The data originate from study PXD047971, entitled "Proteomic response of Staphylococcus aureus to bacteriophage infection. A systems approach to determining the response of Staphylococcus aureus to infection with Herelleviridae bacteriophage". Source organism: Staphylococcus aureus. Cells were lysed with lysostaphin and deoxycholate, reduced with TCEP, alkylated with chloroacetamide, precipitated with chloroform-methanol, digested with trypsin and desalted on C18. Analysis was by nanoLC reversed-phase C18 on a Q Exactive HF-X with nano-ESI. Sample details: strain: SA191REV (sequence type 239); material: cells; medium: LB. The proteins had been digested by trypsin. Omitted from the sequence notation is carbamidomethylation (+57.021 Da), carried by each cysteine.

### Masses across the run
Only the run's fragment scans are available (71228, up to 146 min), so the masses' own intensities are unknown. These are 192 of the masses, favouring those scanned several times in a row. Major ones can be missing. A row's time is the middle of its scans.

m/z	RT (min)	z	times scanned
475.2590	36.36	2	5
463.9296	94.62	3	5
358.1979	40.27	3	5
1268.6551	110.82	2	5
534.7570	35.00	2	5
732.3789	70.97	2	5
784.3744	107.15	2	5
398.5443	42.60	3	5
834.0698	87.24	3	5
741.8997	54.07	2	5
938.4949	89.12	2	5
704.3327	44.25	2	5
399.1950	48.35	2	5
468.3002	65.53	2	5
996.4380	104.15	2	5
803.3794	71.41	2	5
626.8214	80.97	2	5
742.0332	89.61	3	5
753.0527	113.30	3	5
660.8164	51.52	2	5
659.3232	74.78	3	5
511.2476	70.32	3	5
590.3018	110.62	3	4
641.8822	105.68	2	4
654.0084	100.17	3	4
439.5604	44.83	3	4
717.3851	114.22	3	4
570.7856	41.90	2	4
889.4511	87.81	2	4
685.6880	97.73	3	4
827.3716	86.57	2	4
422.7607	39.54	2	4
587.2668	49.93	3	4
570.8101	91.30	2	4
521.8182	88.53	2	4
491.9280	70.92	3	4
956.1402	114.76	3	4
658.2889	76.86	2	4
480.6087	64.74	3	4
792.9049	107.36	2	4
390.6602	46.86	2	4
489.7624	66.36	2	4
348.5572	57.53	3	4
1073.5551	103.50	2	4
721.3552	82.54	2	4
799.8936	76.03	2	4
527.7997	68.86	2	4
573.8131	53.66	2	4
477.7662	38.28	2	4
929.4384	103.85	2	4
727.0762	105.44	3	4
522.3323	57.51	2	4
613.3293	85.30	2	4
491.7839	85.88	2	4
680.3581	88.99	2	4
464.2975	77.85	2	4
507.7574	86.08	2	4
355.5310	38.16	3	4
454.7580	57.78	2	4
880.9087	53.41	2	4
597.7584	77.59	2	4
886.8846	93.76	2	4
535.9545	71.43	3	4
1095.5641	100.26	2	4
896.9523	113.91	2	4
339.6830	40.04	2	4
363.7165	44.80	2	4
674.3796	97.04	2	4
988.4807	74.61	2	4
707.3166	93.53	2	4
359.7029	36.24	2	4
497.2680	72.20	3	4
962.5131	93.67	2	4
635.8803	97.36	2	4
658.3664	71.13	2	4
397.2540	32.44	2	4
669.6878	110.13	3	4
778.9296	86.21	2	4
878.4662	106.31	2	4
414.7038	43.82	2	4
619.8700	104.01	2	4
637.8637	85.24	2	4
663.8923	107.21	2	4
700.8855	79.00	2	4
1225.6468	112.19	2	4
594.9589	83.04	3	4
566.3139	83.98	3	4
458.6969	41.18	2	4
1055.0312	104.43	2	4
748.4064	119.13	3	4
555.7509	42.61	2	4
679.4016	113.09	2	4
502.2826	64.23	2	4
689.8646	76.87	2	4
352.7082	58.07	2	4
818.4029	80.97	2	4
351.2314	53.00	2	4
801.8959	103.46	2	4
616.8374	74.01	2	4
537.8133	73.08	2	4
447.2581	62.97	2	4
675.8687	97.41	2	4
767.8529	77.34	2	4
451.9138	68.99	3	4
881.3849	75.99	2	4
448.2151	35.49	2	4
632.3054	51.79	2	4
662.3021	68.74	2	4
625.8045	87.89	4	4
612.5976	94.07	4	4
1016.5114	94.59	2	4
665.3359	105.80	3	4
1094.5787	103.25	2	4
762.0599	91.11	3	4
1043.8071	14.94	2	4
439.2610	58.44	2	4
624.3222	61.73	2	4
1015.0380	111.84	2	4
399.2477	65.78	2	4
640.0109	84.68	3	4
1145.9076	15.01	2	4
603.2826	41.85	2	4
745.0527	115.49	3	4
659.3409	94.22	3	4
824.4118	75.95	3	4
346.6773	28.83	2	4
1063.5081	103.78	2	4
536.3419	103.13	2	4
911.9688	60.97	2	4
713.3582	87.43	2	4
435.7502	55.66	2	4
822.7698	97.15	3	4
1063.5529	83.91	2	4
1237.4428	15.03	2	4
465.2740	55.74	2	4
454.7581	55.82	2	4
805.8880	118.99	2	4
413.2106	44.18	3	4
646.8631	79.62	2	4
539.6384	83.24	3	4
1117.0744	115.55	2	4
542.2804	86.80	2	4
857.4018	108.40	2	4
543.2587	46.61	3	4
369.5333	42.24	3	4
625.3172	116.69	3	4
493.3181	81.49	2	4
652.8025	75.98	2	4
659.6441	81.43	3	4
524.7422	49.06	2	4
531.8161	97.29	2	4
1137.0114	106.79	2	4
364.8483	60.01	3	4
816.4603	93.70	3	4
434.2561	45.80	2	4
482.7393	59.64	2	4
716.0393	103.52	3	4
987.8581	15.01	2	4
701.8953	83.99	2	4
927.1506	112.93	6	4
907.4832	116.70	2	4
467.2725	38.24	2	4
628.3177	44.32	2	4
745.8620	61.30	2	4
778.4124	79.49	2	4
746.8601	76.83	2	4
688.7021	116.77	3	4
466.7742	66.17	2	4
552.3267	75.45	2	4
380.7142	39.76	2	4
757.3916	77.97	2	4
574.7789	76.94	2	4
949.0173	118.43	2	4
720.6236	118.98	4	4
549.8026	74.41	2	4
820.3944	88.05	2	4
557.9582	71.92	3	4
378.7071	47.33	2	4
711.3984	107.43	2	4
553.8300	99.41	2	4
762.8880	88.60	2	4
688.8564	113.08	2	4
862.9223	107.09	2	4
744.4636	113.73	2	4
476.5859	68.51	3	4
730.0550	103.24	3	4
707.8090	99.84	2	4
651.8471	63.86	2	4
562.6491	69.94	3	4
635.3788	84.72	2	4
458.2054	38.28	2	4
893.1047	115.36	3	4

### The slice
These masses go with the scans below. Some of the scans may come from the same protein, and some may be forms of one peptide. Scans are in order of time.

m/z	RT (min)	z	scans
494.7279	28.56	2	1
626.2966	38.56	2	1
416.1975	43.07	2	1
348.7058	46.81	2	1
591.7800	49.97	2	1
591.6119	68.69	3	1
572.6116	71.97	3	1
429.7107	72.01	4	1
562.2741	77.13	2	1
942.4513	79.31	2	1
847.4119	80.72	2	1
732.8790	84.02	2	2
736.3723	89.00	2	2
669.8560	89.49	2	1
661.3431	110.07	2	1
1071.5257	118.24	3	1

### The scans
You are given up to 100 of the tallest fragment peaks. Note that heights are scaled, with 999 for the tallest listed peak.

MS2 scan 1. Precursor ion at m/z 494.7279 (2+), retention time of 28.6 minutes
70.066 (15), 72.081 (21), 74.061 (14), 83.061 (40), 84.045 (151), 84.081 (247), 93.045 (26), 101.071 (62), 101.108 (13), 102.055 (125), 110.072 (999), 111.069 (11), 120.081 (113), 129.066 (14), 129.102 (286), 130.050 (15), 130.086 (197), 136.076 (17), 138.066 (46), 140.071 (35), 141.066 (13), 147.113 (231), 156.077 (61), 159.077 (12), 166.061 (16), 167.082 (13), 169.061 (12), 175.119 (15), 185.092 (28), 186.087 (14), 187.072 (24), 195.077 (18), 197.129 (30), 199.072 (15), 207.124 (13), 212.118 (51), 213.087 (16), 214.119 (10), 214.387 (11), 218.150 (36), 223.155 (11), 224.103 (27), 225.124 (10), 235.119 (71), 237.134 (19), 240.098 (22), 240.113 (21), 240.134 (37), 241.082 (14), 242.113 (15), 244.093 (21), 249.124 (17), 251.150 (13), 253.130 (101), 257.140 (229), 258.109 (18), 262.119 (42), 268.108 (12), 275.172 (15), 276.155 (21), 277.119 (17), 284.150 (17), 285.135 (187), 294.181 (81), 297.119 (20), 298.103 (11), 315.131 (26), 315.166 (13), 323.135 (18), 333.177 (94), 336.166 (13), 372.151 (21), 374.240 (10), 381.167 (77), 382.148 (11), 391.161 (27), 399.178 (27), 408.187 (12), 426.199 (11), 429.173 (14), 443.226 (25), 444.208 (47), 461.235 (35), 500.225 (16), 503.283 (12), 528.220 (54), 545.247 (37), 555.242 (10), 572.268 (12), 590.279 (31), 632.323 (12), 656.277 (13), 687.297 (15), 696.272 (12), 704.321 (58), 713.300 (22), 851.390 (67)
What each peak is:
- y1 +K, 147.113
- y2 +E, 276.155
- y3 +G, 333.177
- y4 +Q, 461.235
- y5 +E, 590.279
- y6 +N, 704.321
- y7 +F, 851.390
- y7 2+, 426.199
- b2 +HF, 285.135
- b3 +N, 399.178
- b4 +E, 528.220
- b5 +Q, 656.277
- b6 +G, 713.300
- y1-H2O, 129.102
- y1-NH3, 130.086
- y3-H2O, 315.166
- y4-H2O, 443.226
- y4-NH3, 444.208
- y5-H2O, 572.268
- y6-NH3, 687.297
- b3-H2O, 381.167
- b3-NH3, 382.148
- b6-NH3, 696.272
- a2, 257.140
- a4, 500.225
- int GE-CO, 159.077
- int GE-H2O, 169.061
- int QG, 186.087
- int GE, 187.072
- int EQ-H2O, 240.098
- int NE, 244.093
- int EQ, 258.109
- int FN, 262.119
- int EQG-H2O, 297.119
- int EQG, 315.131
- int NEQ, 372.151
- int FNE, 391.161
- int NEQG, 429.173
- imm E-H2O, 84.045
- imm K-NH3, 84.081
- imm Q, 101.071
- imm K, 101.108
- imm E, 102.055
- imm H, 110.072
- imm F, 120.081
Top candidate: HFNEQGEK - almost certain, 99%

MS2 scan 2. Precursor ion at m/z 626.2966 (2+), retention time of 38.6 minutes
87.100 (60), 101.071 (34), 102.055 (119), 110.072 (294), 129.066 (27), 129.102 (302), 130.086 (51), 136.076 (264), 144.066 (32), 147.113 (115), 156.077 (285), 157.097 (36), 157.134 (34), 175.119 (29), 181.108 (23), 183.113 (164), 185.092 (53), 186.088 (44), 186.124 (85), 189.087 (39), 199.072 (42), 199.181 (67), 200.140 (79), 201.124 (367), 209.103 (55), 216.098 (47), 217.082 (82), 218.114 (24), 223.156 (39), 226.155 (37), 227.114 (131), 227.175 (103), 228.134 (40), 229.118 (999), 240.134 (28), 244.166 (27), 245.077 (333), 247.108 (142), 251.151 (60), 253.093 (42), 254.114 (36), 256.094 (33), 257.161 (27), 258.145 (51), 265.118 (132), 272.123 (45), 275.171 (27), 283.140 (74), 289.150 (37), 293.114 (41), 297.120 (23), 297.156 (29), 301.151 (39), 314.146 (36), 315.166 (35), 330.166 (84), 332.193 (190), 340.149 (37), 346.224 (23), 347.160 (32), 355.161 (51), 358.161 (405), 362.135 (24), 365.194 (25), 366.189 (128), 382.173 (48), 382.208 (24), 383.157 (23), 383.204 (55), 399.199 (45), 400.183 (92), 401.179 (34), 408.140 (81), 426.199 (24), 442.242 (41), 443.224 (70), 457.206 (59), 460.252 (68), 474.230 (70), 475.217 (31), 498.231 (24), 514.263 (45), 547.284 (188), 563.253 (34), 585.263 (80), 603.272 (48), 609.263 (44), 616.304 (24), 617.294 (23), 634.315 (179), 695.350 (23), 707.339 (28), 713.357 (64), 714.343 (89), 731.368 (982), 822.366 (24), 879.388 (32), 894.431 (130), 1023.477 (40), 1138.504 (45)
What each peak is:
- y1 +K, 147.113
- y2 +Q, 275.171
- y3 +G, 332.193
- y4 +Q, 460.252
- y5 +S, 547.284
- y6 +S, 634.315
- y7 +P, 731.368
- y7 2+, 366.189
- y8 +Y, 894.431
- y9 +E, 1023.477
- y10 +D, 1138.504
- b2 +ID, 229.118
- b3 +E, 358.161
- y1-H2O, 129.102
- y1-NH3, 130.086
- y2-H2O, 257.161
- y2-NH3, 258.145
- y3-NH3, 315.166
- y4-H2O, 442.242
- y4-NH3, 443.224
- y6-H2O, 616.304
- y7-H2O, 713.357
- y7-NH3, 714.343
- b3-H2O, 340.149
- a2, 201.124
- a3, 330.166
- p-H2O 2+, 617.294
- int PS-CO, 157.097
- int PS, 185.092
- int QG, 186.088
- int SQ, 216.098
- int DE-CO, 217.082
- int DE, 245.077
- int PSS-H2O, 254.114
- int EY-CO, 265.118
- int PSS, 272.123
- int EY, 293.114
- int QGQ, 314.146
- int PSSQ, 400.183
- int SQGQ, 401.179
- int DEY, 408.140
- int PSSQG, 457.206
- int PSSQGQ, 585.263
- imm Q, 101.071
- imm E, 102.055
- imm Y, 136.076
Top candidate: IDEYPSSQGQK - almost certain, 99%

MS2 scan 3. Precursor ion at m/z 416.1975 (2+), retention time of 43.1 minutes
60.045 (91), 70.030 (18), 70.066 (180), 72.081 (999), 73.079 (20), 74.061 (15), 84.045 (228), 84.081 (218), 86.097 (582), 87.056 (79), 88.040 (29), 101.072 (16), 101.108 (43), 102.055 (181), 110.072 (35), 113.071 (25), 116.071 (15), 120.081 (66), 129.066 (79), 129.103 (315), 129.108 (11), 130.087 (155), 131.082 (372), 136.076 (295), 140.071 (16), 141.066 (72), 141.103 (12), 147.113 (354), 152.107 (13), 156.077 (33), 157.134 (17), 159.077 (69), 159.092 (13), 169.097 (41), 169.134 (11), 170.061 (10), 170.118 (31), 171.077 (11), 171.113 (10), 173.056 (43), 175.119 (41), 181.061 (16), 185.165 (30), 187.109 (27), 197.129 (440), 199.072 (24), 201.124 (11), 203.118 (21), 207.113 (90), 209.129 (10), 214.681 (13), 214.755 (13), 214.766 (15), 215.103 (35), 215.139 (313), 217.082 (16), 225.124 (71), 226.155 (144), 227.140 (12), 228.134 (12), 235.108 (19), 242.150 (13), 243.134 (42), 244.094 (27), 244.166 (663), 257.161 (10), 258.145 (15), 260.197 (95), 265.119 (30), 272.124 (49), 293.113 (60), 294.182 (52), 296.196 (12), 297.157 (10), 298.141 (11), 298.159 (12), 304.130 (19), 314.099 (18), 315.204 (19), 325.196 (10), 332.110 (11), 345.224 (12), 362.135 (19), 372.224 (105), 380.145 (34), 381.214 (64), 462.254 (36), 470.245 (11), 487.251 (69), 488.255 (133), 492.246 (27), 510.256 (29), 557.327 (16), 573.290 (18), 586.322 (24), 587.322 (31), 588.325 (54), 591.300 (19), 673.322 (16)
What each peak is:
- y1 +K, 147.113
- y2 +F, 294.182
- y3 +S, 381.214
- y4 +E, 510.256
- y5 +Y, 673.322
- b2 +SA, 159.077
- y1-H2O, 129.103
- y1-NH3, 130.087
- y4-H2O, 492.246
- b2-H2O, 141.066
- b3-H2O, 304.130
- a1, 60.045
- a2, 131.082
- int YES-H2O, 362.135
- int YES, 380.145
- imm E-H2O, 84.045
- imm K-NH3, 84.081
- imm K, 101.108
- imm E, 102.055
- imm F, 120.081
- imm Y, 136.076
Top candidate: SAYESFK - almost certain, 98%

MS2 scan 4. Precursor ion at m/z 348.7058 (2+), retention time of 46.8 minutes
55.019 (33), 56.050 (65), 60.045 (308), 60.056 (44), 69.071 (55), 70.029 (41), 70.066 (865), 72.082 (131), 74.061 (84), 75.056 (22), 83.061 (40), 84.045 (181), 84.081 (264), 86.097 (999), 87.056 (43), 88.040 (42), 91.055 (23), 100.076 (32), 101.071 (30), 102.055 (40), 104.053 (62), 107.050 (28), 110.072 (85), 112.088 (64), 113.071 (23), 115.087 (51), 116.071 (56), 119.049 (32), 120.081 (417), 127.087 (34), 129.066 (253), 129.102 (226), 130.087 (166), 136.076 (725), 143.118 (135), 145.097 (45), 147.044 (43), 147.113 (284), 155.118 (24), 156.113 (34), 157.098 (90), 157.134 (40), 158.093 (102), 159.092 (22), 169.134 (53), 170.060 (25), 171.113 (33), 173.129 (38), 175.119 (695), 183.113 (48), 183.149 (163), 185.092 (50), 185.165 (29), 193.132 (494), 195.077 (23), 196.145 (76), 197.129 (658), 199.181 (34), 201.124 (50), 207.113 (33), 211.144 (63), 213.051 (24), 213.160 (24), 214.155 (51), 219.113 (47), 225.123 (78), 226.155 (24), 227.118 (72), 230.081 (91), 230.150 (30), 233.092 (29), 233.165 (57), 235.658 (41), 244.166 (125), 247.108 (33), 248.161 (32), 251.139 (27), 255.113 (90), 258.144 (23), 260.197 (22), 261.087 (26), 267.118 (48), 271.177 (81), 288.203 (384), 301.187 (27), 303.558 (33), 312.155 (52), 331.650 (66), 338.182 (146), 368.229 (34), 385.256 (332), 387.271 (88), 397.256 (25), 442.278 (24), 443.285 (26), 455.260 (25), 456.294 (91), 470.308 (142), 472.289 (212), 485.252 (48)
What each peak is: -
Top candidate: unidentified

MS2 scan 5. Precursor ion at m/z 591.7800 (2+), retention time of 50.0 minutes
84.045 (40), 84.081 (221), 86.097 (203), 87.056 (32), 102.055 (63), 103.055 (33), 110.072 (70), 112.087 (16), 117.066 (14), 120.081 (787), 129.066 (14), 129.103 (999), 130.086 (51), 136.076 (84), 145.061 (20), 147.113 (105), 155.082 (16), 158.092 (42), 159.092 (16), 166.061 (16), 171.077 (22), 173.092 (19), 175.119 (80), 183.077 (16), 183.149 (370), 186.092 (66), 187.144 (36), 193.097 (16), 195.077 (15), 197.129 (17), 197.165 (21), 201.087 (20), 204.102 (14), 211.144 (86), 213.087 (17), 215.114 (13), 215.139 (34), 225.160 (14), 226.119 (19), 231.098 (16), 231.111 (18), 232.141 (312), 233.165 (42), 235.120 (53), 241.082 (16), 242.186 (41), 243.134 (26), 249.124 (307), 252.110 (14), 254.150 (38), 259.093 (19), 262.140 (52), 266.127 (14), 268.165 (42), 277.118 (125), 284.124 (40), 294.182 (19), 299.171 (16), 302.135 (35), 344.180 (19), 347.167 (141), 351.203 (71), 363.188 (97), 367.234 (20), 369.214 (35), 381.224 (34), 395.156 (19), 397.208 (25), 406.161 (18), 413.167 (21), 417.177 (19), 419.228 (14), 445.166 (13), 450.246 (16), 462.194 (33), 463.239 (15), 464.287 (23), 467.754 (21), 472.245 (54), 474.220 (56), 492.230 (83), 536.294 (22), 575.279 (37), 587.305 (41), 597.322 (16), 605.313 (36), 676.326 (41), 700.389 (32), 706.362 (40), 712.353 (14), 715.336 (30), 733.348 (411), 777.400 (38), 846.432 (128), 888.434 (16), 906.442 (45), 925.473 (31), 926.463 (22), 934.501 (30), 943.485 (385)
What each peak is:
- y1 +K, 147.113
- y2 +D, 262.140
- y3 +T, 363.188
- y4 +E, 492.230
- y5 +I, 605.313
- y6 +T, 706.362
- y7 +A, 777.400
- y8 +E, 906.442
- b2 +FE, 277.118
- b3 +E, 406.161
- y1-H2O, 129.103
- y1-NH3, 130.086
- y4-H2O, 474.220
- y5-H2O, 587.305
- y8-H2O, 888.434
- a2, 249.124
- int EAT-H2O, 284.124
- int EAT, 302.135
- int TIE, 344.180
- imm E-H2O, 84.045
- imm K-NH3, 84.081
- imm L/I, 86.097
- imm E, 102.055
- imm F, 120.081
Top candidate: FEEATIETDK - almost certain, 99%

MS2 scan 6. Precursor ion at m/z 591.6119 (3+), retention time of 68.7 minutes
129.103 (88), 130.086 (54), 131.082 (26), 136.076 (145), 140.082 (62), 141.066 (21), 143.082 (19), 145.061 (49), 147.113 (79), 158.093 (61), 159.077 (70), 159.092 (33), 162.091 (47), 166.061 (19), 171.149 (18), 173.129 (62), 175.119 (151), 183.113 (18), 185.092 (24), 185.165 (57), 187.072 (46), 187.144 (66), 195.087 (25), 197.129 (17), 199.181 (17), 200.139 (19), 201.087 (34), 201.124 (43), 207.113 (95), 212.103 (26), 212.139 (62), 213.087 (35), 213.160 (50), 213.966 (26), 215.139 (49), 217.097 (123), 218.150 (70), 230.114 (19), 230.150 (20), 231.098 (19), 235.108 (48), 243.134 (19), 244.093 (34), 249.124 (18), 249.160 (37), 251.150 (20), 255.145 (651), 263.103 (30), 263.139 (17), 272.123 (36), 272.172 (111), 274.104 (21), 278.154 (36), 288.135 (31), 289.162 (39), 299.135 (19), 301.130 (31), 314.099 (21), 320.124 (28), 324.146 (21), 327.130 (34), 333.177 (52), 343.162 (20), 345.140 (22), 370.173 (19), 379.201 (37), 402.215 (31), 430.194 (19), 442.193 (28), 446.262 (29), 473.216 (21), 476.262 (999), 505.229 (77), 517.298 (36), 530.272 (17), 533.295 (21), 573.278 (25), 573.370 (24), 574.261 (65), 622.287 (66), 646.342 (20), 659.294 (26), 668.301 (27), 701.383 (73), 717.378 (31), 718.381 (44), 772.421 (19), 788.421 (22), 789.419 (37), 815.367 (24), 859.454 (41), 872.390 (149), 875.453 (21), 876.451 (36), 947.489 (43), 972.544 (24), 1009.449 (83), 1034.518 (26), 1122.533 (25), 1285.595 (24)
What each peak is:
- y1 +R, 175.119
- y2 +N, 289.162
- y5 +SYE, 668.301
- y6 +F, 815.367
- y7 +G, 872.390
- y8 +H, 1009.449
- y8 2+, 505.229
- y9 +I, 1122.533
- y10 +Y, 1285.595
- b2 +SG, 145.061
- b3 +E, 274.104
- y1-NH3, 158.093
- imm Y, 136.076
Top candidate: SGETIYIHGFSYENR - almost certain, 99%
Probably co-isolated: FSASAAEAIDAK (2+), giving y1 147.113, y2 218.150, b2 235.108, y3 333.177, y4 446.262, y5 517.298, y6 646.342, y7 717.378, y8 788.421, y9 875.453

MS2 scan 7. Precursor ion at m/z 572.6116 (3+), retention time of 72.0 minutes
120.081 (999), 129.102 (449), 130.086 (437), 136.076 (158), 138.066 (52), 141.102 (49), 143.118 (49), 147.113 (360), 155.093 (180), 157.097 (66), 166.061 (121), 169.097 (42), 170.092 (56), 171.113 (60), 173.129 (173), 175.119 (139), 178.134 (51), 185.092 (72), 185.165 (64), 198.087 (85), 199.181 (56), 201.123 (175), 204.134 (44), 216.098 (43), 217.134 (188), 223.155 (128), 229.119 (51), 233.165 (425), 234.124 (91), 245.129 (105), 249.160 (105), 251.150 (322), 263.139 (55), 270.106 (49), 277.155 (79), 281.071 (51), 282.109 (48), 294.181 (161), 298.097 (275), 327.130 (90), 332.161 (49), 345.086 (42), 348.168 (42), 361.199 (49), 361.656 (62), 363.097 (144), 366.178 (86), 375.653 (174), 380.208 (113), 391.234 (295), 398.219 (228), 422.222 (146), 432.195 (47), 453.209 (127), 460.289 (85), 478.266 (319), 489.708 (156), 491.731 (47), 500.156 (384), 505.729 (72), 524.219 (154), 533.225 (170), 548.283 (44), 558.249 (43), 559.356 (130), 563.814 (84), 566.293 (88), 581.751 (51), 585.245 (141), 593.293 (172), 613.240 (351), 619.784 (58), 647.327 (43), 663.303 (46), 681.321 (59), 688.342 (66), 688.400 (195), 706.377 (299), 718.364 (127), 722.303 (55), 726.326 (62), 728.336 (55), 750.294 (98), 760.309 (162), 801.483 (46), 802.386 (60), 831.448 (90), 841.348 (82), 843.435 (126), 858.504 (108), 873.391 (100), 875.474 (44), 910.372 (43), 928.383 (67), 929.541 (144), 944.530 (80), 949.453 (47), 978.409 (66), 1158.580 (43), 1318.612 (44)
What each peak is:
- y1 +K, 147.113
- y2 +F, 294.181
- y3 +P, 391.234
- y4 +S, 478.266
- y5 +D, 593.293
- y6 +L, 706.377
- y7 +H, 843.435
- y7 2+, 422.222
- y10 +SDL, 1158.580
- y11 +C, 1318.612
- y12 2+ +H, 728.336
- b3 +FIH, 398.219
- b4 +C, 558.249
- b6 +SD, 760.309
- b7 +L, 873.391
- b8 2+ +H, 505.729
- b10 2+ +LD, 619.784
- b11 2+ +S, 663.303
- y1-H2O, 129.102
- y1-NH3, 130.086
- y2-NH3, 277.155
- b3-H2O, 380.208
- a2, 233.165
- int SPF, 332.161
- int CSD-H2O, 345.086
- int CSD, 363.097
- int DLH, 366.178
- int SDLH, 453.209
- int HCSD, 500.156
- imm F, 120.081
Top candidate: FIHCSDLHLDSPFK - almost certain, 99%
Probably co-isolated: TVIIATGAGWR (2+), giving y1 175.119, b2 201.123, y2 361.199, y6 647.327, y7 718.364, y8 831.448, y9 944.530

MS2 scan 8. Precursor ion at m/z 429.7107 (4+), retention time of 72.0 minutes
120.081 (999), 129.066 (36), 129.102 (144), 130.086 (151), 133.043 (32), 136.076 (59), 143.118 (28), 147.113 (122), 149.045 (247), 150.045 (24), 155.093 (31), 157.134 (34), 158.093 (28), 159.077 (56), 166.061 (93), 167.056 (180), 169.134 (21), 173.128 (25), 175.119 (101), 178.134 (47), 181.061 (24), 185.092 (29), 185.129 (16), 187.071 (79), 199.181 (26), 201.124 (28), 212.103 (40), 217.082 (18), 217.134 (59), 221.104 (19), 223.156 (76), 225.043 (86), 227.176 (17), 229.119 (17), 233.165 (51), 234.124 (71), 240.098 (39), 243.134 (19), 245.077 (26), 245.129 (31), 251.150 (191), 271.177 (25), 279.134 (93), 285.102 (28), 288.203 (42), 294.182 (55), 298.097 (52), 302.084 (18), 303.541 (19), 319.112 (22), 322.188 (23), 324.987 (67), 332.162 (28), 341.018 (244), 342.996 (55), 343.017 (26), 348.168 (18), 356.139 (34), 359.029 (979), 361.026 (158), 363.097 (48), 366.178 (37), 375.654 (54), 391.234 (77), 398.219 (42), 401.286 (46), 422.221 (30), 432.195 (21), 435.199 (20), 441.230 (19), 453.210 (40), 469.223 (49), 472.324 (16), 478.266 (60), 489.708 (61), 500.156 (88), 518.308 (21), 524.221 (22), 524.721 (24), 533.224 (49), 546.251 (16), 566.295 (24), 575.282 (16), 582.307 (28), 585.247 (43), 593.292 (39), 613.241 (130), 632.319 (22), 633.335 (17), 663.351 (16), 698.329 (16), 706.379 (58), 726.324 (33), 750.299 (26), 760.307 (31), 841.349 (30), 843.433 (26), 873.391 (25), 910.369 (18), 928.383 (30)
Same neutral mass as scan 7, at another charge and at about the same time. The peaks in common include scan 7's y1, y2, y3, y4, y5, y6, y7 and y7 2+.
What each peak is:
- y1 +K, 147.113
- y2 +F, 294.182
- y3 +P, 391.234
- y4 +S, 478.266
- y5 +D, 593.292
- y6 +L, 706.379
- y7 +H, 843.433
- y7 2+, 422.221
- b3 +FIH, 398.219
- b6 +CSD, 760.307
- b7 +L, 873.391
- y1-H2O, 129.102
- y1-NH3, 130.086
- y5-H2O, 575.282
- a2, 233.165
- int SPF, 332.162
- int CSD, 363.097
- int DLH, 366.178
- int SDLH, 453.210
- int HCSD, 500.156
- imm F, 120.081
- imm C(cam), 133.043
Top candidate: FIHCSDLHLDSPFK - almost certain, 99%

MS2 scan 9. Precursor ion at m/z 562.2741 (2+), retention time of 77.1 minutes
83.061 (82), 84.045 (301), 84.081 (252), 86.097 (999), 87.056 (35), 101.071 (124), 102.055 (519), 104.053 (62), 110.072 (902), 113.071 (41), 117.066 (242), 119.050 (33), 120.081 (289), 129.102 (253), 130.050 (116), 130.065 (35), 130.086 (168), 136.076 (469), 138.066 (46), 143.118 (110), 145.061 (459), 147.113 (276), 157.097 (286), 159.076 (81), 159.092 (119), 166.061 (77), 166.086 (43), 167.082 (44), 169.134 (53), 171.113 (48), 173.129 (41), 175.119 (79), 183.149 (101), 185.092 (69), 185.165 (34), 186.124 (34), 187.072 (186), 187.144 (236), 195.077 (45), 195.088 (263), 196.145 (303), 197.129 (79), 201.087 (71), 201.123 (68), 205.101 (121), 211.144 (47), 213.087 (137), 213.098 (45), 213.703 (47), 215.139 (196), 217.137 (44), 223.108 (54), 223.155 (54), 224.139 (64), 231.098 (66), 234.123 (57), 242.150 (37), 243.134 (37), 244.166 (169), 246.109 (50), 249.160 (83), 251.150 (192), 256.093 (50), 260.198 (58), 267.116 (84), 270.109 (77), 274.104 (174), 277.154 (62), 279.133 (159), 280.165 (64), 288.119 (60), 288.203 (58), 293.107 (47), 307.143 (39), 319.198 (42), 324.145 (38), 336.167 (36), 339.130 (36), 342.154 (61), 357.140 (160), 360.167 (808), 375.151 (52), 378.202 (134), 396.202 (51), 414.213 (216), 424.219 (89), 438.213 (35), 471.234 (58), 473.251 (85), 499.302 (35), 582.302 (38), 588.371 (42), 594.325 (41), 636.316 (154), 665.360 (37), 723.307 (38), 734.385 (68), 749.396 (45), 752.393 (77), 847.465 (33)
Against scan 6, this peptide measures about 649.28 Da lighter. Shared peaks include scan 6's b2 and b3. Shifted by that mass: scan 6's y6 to 166.086 (y1 here), y7 to 223.108 (y2 here), y8 to 360.167 (y3 here), y9 to 473.251 (y4 here), y10 to 636.316 (y5 here).
What each peak is:
- y1 +F, 166.086
- y2 +G, 223.108
- y3 +H, 360.167
- y4 +I, 473.251
- y5 +Y, 636.316
- y6 +I, 749.396
- b2 +SG, 145.061
- b3 +E, 274.104
- b4 +T, 375.151
- y3-H2O, 342.154
- b3-H2O, 256.093
- b4-H2O, 357.140
- a2, 117.066
- a3, 246.109
- int GET-H2O, 270.109
- int GET, 288.119
- int TIY, 378.202
- int YIH, 414.213
- int YIHG, 471.234
- imm E-H2O, 84.045
- imm L/I, 86.097
- imm E, 102.055
- imm H, 110.072
- imm F, 120.081
- imm Y, 136.076
Top candidate: SGETIYIHGF - almost certain, 99%

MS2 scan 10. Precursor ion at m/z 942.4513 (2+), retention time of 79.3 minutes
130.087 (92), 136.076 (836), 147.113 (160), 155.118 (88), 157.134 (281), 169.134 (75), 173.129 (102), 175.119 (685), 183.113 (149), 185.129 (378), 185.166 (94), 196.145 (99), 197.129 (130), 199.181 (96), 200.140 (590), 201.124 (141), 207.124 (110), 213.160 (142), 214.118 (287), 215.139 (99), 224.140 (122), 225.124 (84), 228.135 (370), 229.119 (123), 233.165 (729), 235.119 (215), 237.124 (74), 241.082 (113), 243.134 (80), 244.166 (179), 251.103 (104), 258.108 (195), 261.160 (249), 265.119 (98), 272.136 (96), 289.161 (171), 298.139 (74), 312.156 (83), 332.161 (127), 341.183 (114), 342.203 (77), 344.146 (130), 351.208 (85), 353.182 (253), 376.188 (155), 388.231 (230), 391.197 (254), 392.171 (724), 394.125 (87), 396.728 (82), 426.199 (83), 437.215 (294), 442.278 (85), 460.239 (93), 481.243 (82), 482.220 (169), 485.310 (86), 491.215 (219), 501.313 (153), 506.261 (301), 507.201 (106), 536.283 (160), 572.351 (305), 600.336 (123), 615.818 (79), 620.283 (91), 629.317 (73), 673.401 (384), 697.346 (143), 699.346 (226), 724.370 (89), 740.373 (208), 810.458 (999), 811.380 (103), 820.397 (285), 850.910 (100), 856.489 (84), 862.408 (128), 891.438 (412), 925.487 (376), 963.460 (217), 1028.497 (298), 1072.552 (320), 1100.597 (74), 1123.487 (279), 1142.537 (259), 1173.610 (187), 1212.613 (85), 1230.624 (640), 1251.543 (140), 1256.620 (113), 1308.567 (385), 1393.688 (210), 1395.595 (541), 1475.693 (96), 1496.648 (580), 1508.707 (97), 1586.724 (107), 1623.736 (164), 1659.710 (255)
What each peak is:
- y1 +R, 175.119
- y2 +N, 289.161
- y3 +V, 388.231
- y4 +L, 501.313
- y5 +A, 572.351
- y6 +T, 673.401
- y7 +H, 810.458
- y8 +D, 925.487
- y9 +F, 1072.552
- y10 +T, 1173.610
- y11 +G, 1230.624
- y11 2+, 615.818
- y12 +Y, 1393.688
- y12 2+, 697.346
- y13 +D, 1508.707
- y14 +D, 1623.736
- b2 +FL, 261.160
- b3 +D, 376.188
- b4 +D, 491.215
- y2-NH3, 272.136
- y11-H2O, 1212.613
- a2, 233.165
- int LDD, 344.146
- int DDY, 394.125
- imm Y, 136.076
Top candidate: FLDDYGTFDHTALVNR - almost certain, 99%

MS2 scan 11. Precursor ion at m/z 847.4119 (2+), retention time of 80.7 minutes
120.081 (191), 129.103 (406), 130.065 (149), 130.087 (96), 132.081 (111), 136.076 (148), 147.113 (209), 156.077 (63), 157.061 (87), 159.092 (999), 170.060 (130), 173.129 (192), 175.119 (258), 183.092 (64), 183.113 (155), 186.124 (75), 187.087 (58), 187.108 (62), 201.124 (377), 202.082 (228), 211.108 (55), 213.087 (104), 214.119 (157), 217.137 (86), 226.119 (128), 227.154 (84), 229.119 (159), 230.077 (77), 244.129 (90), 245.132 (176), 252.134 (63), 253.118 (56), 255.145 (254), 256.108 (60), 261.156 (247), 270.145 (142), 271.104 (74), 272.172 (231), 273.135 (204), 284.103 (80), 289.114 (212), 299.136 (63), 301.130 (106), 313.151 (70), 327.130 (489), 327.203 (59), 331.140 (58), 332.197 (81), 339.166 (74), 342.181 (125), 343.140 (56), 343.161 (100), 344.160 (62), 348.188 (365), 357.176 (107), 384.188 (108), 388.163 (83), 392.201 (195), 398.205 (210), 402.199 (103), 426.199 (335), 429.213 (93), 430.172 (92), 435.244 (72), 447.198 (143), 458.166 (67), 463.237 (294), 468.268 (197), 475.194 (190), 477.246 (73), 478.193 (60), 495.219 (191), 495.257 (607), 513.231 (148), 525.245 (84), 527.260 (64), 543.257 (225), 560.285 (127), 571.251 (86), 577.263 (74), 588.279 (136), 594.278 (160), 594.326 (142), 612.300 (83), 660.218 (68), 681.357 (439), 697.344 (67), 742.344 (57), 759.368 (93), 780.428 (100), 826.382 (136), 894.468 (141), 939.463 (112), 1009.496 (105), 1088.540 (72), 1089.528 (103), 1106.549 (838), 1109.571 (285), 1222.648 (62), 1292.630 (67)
What each peak is:
- y1 +K, 147.113
- y2 +N, 261.156
- y3 +S, 348.188
- y4 +F, 495.257
- y5 +V, 594.326
- y6 +S, 681.357
- y7 +V, 780.428
- y8 +N, 894.468
- y9 +D, 1009.496
- y10 +P, 1106.549
- y11 +W, 1292.630
- b2 +IS, 201.124
- b4 +SN, 402.199
- b5 +W, 588.279
- y1-H2O, 129.103
- y1-NH3, 130.087
- y2-NH3, 244.129
- y4-H2O, 477.246
- y10-H2O, 1088.540
- y10-NH3, 1089.528
- b2-H2O, 183.113
- b3-H2O, 270.145
- b4-H2O, 384.188
- b5-NH3, 571.251
- a2, 173.129
- a5, 560.285
- int SSN-H2O, 271.104
- int SSN, 289.114
- int PDN, 327.130
- int SNW, 388.163
- int PDNV, 426.199
- int SSNW, 475.194
- int PDNVS, 513.231
- int PDNVSV, 612.300
- imm F, 120.081
- imm W, 159.092
Top candidate: ISSNWPDNVSVFSNK - almost certain, 99%

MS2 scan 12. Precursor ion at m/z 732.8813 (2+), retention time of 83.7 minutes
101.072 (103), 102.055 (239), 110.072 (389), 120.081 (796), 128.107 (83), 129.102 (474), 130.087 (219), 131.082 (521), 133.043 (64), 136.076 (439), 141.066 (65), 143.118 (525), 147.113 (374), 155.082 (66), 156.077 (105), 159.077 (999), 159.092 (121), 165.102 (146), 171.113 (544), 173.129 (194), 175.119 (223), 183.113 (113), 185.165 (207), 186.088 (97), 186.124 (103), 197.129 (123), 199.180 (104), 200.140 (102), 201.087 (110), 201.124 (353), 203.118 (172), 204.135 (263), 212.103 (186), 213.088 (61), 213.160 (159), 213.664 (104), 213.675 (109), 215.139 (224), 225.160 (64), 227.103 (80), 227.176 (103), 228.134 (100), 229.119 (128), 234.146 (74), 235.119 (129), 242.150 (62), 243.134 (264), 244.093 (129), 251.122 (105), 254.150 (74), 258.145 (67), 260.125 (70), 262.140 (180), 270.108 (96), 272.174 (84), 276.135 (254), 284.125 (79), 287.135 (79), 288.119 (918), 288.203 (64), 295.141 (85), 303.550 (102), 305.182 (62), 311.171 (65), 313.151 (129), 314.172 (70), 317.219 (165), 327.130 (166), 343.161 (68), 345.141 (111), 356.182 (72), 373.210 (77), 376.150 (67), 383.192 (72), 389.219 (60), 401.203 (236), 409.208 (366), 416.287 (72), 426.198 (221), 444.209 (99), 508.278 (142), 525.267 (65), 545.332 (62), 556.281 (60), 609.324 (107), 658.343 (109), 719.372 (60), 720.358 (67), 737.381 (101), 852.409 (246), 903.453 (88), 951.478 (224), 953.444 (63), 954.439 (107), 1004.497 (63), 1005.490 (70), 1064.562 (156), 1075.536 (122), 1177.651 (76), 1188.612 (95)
What each peak is:
- y1 +K, 147.113
- y2 +D, 262.140
- y3 +F, 409.208
- y4 +V, 508.278
- y5 +T, 609.324
- y6 +Q, 737.381
- y7 +D, 852.409
- y8 +V, 951.478
- y9 +L, 1064.562
- y10 +L, 1177.651
- b2 +SA, 159.077
- b3 +E, 288.119
- b4 +L, 401.203
- y1-H2O, 129.102
- y1-NH3, 130.087
- y6-H2O, 719.372
- y6-NH3, 720.358
- b2-H2O, 141.066
- b3-H2O, 270.108
- b4-H2O, 383.192
- a2, 131.082
- a3, 260.125
- a4, 373.210
- int AEL, 314.172
- int DQT-H2O, 327.130
- int VDQ, 343.161
- int DQT, 345.141
- int VDQT, 444.209
- imm Q, 101.072
- imm E, 102.055
- imm F, 120.081
Top candidate: SAELLVDQTVFDK - almost certain, 99%

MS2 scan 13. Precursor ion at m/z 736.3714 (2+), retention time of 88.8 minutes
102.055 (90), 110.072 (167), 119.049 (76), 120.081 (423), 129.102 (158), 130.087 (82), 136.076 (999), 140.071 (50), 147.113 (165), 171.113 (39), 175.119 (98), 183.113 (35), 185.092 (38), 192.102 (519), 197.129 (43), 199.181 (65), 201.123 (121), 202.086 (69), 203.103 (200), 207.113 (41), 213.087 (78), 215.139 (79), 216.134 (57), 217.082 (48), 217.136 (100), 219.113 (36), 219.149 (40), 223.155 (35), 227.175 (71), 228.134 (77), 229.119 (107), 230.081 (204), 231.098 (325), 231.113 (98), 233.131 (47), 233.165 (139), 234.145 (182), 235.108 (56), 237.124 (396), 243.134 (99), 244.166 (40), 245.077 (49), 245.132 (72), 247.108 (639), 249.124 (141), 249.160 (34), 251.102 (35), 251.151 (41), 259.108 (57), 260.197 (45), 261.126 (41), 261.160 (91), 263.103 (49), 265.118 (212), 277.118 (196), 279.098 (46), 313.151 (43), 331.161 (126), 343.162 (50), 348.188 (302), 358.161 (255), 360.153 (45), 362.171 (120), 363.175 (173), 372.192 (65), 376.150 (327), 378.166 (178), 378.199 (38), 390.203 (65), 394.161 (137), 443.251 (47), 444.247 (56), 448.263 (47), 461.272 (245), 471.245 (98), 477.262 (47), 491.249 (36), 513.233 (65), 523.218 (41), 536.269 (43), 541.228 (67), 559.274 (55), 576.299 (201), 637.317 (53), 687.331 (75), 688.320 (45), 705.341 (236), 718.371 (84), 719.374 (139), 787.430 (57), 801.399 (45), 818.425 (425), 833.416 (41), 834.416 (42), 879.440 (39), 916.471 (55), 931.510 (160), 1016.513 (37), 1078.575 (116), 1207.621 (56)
What each peak is:
- y1 +K, 147.113
- y2 +S, 234.145
- y3 +N, 348.188
- y4 +L, 461.272
- y5 +D, 576.299
- y6 +E, 705.341
- y7 +L, 818.425
- y8 +I, 931.510
- y9 +F, 1078.575
- y10 +E, 1207.621
- b2 +YT, 265.118
- b3 +E, 394.161
- b4 +F, 541.228
- y1-H2O, 129.102
- y1-NH3, 130.087
- y2-H2O, 216.134
- y3-NH3, 331.161
- y4-NH3, 444.247
- y5-NH3, 559.274
- y6-H2O, 687.331
- y6-NH3, 688.320
- y7-NH3, 801.399
- b2-H2O, 247.108
- b3-H2O, 376.150
- b4-H2O, 523.218
- a2, 237.124
- a4, 513.233
- int IL-CO, 199.181
- int DL-CO, 201.123
- int TE-CO, 203.103
- int TE-H2O, 213.087
- int LE-CO, 215.139
- int ED-CO, 217.082
- int IL, 227.175
- int LN, 228.134
- int DL, 229.119
- int TE, 231.098
- int FI-CO, 233.165
- int LE, 243.134
- int ED, 245.077
- int EF-CO, 249.124
- int EF-H2O, 259.108
- int FI, 261.160
- int EF, 277.118
- int DLN, 343.162
- int LED, 358.161
- int TEF-H2O, 360.153
- int EFI-H2O, 372.192
- int TEF, 378.166
- int EFI, 390.203
- int ILED, 471.245
- int TEFI, 491.249
- imm E, 102.055
- imm F, 120.081
- imm Y, 136.076
Top candidate: YTEFILEDLNSK - almost certain, 99%

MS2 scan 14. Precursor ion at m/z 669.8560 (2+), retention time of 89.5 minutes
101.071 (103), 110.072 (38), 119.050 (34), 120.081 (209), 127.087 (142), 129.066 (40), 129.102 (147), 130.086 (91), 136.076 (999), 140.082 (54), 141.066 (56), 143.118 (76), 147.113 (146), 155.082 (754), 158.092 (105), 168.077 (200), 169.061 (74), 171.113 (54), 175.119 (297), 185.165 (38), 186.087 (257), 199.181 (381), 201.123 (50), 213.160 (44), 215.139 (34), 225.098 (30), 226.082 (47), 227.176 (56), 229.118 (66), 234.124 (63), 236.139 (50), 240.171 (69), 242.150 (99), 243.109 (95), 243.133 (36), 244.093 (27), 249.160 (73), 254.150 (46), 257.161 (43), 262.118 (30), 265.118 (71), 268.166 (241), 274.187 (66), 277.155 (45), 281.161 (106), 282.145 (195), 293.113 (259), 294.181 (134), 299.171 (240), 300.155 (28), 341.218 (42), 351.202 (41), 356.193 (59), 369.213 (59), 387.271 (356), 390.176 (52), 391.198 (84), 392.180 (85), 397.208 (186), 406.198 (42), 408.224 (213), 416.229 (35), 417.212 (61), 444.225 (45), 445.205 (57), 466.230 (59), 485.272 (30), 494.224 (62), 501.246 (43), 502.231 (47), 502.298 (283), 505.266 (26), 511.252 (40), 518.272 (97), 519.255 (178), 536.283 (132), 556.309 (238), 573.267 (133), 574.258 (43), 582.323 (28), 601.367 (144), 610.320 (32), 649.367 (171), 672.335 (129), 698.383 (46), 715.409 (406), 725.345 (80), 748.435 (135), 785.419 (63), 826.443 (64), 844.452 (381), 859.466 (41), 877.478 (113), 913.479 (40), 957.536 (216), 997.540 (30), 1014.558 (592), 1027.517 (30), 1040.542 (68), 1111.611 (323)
What each peak is:
- y1 +K, 147.113
- y2 +F, 294.181
- y3 +N, 408.224
- y4 +Q, 536.283
- y5 +I, 649.367
- y6 +V, 748.435
- y7 +E, 877.478
- y8 +Y, 1040.542
- b2 +QG, 186.087
- b3 +L, 299.171
- y1-H2O, 129.102
- y1-NH3, 130.086
- y2-NH3, 277.155
- y3-NH3, 391.198
- y4-H2O, 518.272
- y4-NH3, 519.255
- y7-H2O, 859.466
- b2-H2O, 168.077
- b2-NH3, 169.061
- b3-H2O, 281.161
- b3-NH3, 282.145
- b4-H2O, 444.225
- b4-NH3, 445.205
- b5-H2O, 573.267
- b6-H2O, 672.335
- b7-H2O, 785.419
- b8-H2O, 913.479
- b9-H2O, 1027.517
- a1, 101.071
- a2, 158.092
- int VIQ, 341.218
- int IQN, 356.193
- int QNF, 390.176
- int YEV, 392.180
- int LYE, 406.198
- int LYEV, 505.266
- imm F, 120.081
- imm Y, 136.076
Top candidate: QGLYEVIQNFK - almost certain, 99%
Probably co-isolated: LIPGLENVDIVR (2+), giving y1 175.119, b2 227.176, y2 274.187, y3 387.271, y4 502.298, y5 601.367, y6 715.409, y7 844.452, y8 957.536, y9 1014.558, y10 1111.611

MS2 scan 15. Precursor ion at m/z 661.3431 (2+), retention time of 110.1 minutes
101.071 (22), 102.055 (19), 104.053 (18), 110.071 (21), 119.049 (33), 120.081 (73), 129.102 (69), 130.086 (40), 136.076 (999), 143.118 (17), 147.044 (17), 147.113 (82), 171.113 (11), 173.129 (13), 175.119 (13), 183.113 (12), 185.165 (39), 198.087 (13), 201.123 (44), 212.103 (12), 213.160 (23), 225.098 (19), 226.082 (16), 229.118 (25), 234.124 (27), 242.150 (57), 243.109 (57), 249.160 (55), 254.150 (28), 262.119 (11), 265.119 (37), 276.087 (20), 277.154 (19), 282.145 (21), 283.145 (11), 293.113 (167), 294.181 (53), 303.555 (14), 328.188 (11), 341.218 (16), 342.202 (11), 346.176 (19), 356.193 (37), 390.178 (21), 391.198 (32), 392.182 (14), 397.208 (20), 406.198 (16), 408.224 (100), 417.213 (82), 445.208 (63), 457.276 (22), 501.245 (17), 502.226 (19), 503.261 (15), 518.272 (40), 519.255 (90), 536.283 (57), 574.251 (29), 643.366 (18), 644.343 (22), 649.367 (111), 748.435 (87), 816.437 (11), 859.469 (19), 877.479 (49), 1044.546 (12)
Compared with scan 14, this peptide measures about 17.03 Da lighter. Recurring here: that scan's y1, y2, y3, y4, y5, y6 and y7. Shifted by that mass: scan 14's b3 to 282.145.
What each peak is:
- y1 +K, 147.113
- y2 +F, 294.181
- y3 +N, 408.224
- y4 +Q, 536.283
- y5 +I, 649.367
- y6 +V, 748.435
- y7 +E, 877.479
- b3 +[Gln->pyro-Glu]-QGL, 282.145
- b4 +Y, 445.208
- b5 +E, 574.251
- y1-H2O, 129.102
- y1-NH3, 130.086
- y2-NH3, 277.154
- y3-NH3, 391.198
- y4-H2O, 518.272
- y4-NH3, 519.255
- y7-H2O, 859.469
- b3-NH3, 265.119
- a3, 254.150
- a4, 417.213
- int GL-CO, 143.118
- int GL, 171.113
- int VI-CO, 185.165
- int EV-CO, 201.123
- int VI, 213.160
- int EV, 229.118
- int NF-CO, 234.124
- int IQ, 242.150
- int QN, 243.109
- int NF, 262.119
- int YE, 293.113
- int VIQ, 341.218
- int EVI, 342.202
- int IQN, 356.193
- int QNF, 390.178
- int YEV, 392.182
- int LYE, 406.198
- int IQNF, 503.261
- imm Q, 101.071
- imm E, 102.055
- imm F, 120.081
- imm Y, 136.076
Top candidate: [Gln->pyro-Glu]-QGLYEVIQNFK - almost certain, 99%

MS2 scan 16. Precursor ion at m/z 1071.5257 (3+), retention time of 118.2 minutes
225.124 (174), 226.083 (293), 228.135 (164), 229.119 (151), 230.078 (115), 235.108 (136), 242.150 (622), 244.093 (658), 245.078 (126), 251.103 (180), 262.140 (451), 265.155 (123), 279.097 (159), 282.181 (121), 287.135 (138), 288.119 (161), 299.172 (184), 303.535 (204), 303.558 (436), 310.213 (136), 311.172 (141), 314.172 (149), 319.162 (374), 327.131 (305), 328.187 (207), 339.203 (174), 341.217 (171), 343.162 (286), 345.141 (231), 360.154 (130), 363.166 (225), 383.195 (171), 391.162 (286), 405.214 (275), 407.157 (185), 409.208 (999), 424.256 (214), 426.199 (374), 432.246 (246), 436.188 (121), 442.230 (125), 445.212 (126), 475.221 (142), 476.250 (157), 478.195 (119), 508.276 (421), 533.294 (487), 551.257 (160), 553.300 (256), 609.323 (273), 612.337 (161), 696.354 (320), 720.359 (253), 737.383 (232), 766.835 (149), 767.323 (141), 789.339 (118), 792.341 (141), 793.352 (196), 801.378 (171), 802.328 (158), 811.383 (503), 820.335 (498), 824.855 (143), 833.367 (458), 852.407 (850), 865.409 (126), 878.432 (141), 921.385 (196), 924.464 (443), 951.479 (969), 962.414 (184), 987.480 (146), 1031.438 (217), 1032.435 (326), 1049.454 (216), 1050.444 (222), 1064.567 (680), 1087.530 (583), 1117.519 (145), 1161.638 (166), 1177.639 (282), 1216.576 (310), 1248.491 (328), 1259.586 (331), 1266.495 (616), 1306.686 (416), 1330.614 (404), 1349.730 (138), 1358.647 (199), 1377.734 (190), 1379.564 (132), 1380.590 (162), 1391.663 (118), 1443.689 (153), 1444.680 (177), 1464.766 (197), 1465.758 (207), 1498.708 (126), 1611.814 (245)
Compared with scan 12, the neutral mass is about 1747.81 Da heavier. Shared peaks include that scan's y3, y4, y5, y6, y7, y8, y9 and y10.
What each peak is:
- y2 +DK, 262.140
- y3 +F, 409.208
- y4 +V, 508.276
- y5 +T, 609.323
- y6 +Q, 737.383
- y7 +D, 852.407
- y8 +V, 951.479
- y9 +L, 1064.567
- y10 +L, 1177.639
- y11 +E, 1306.686
- y12 +A, 1377.734
- y13 +S, 1464.766
- y14 +F, 1611.814
- b2 +IQ, 242.150
- b3 +Y, 405.214
- b4 +A, 476.250
- b7 +QND, 833.367
- b8 +E, 962.414
- b9 +S, 1049.454
- b11 +PL, 1259.586
- b12 +V, 1358.647
- y6-NH3, 720.359
- b2-NH3, 225.124
- b9-H2O, 1031.438
- b9-NH3, 1032.435
- int SAE, 288.119
- int PLV, 310.213
- int AEL, 314.172
- int DQT-H2O, 327.131
- int LVD, 328.187
- int VNE, 343.162
- int DQT, 345.141
- int QYA, 363.166
- int NEF, 391.162
- int PLVN, 424.256
- int NEFS, 478.195
- int PLVNE, 553.300
- y13 iso1, 1465.758
Top candidate: IQYAQNDESPLVNEFSAELLVDQTVFDK - almost certain, 99%

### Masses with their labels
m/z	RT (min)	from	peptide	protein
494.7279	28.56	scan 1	HFNEQGEK	DNA repair exonuclease (A0A6A9GUF9)
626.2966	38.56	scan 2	IDEYPSSQGQK	DNA repair exonuclease (A0A6A9GUF9)
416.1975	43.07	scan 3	SAYESFK	DNA repair exonuclease (A0A6A9GUF9)
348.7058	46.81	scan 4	unlabelled	-
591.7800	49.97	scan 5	FEEATIETDK	DNA repair exonuclease (A0A6A9GUF9)
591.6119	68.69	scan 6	SGETIYIHGFSYENR	DNA repair exonuclease (A0A6A9GUF9)
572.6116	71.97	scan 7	FIHCSDLHLDSPFK	DNA repair exonuclease (A0A6A9GUF9)
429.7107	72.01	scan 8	FIHCSDLHLDSPFK	DNA repair exonuclease (A0A6A9GUF9)
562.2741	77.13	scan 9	SGETIYIHGF	DNA repair exonuclease (A0A6A9GUF9)
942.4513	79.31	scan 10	FLDDYGTFDHTALVNR	DNA repair exonuclease (A0A6A9GUF9)
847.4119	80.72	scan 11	ISSNWPDNVSVFSNK	DNA repair exonuclease (A0A6A9GUF9)
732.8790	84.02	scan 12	SAELLVDQTVFDK	DNA repair exonuclease (A0A6A9GUF9)
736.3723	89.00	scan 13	YTEFILEDLNSK	DNA repair exonuclease (A0A6A9GUF9)
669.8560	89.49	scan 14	QGLYEVIQNFK	DNA repair exonuclease (A0A6A9GUF9)
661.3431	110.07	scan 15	[Gln->pyro-Glu]-QGLYEVIQNFK	DNA repair exonuclease (A0A6A9GUF9)
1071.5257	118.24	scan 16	IQYAQNDESPLVNEFSAELLVDQTVFDK	DNA repair exonuclease (A0A6A9GUF9)

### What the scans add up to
- Scans 1, 2, 3, 5, 6, 7, 8, 9, 10, 11, 12, 13, 14, 15 and 16: 13 peptides of DNA repair exonuclease (GAY51_05560, A0A6A9GUF9). These scans cover residues 4-17, 33-39, 101-115, 125-139, 146-156, 176-187, 219-226, 250-259, 263-273, 326-353 and 367-382 of its 398 residues.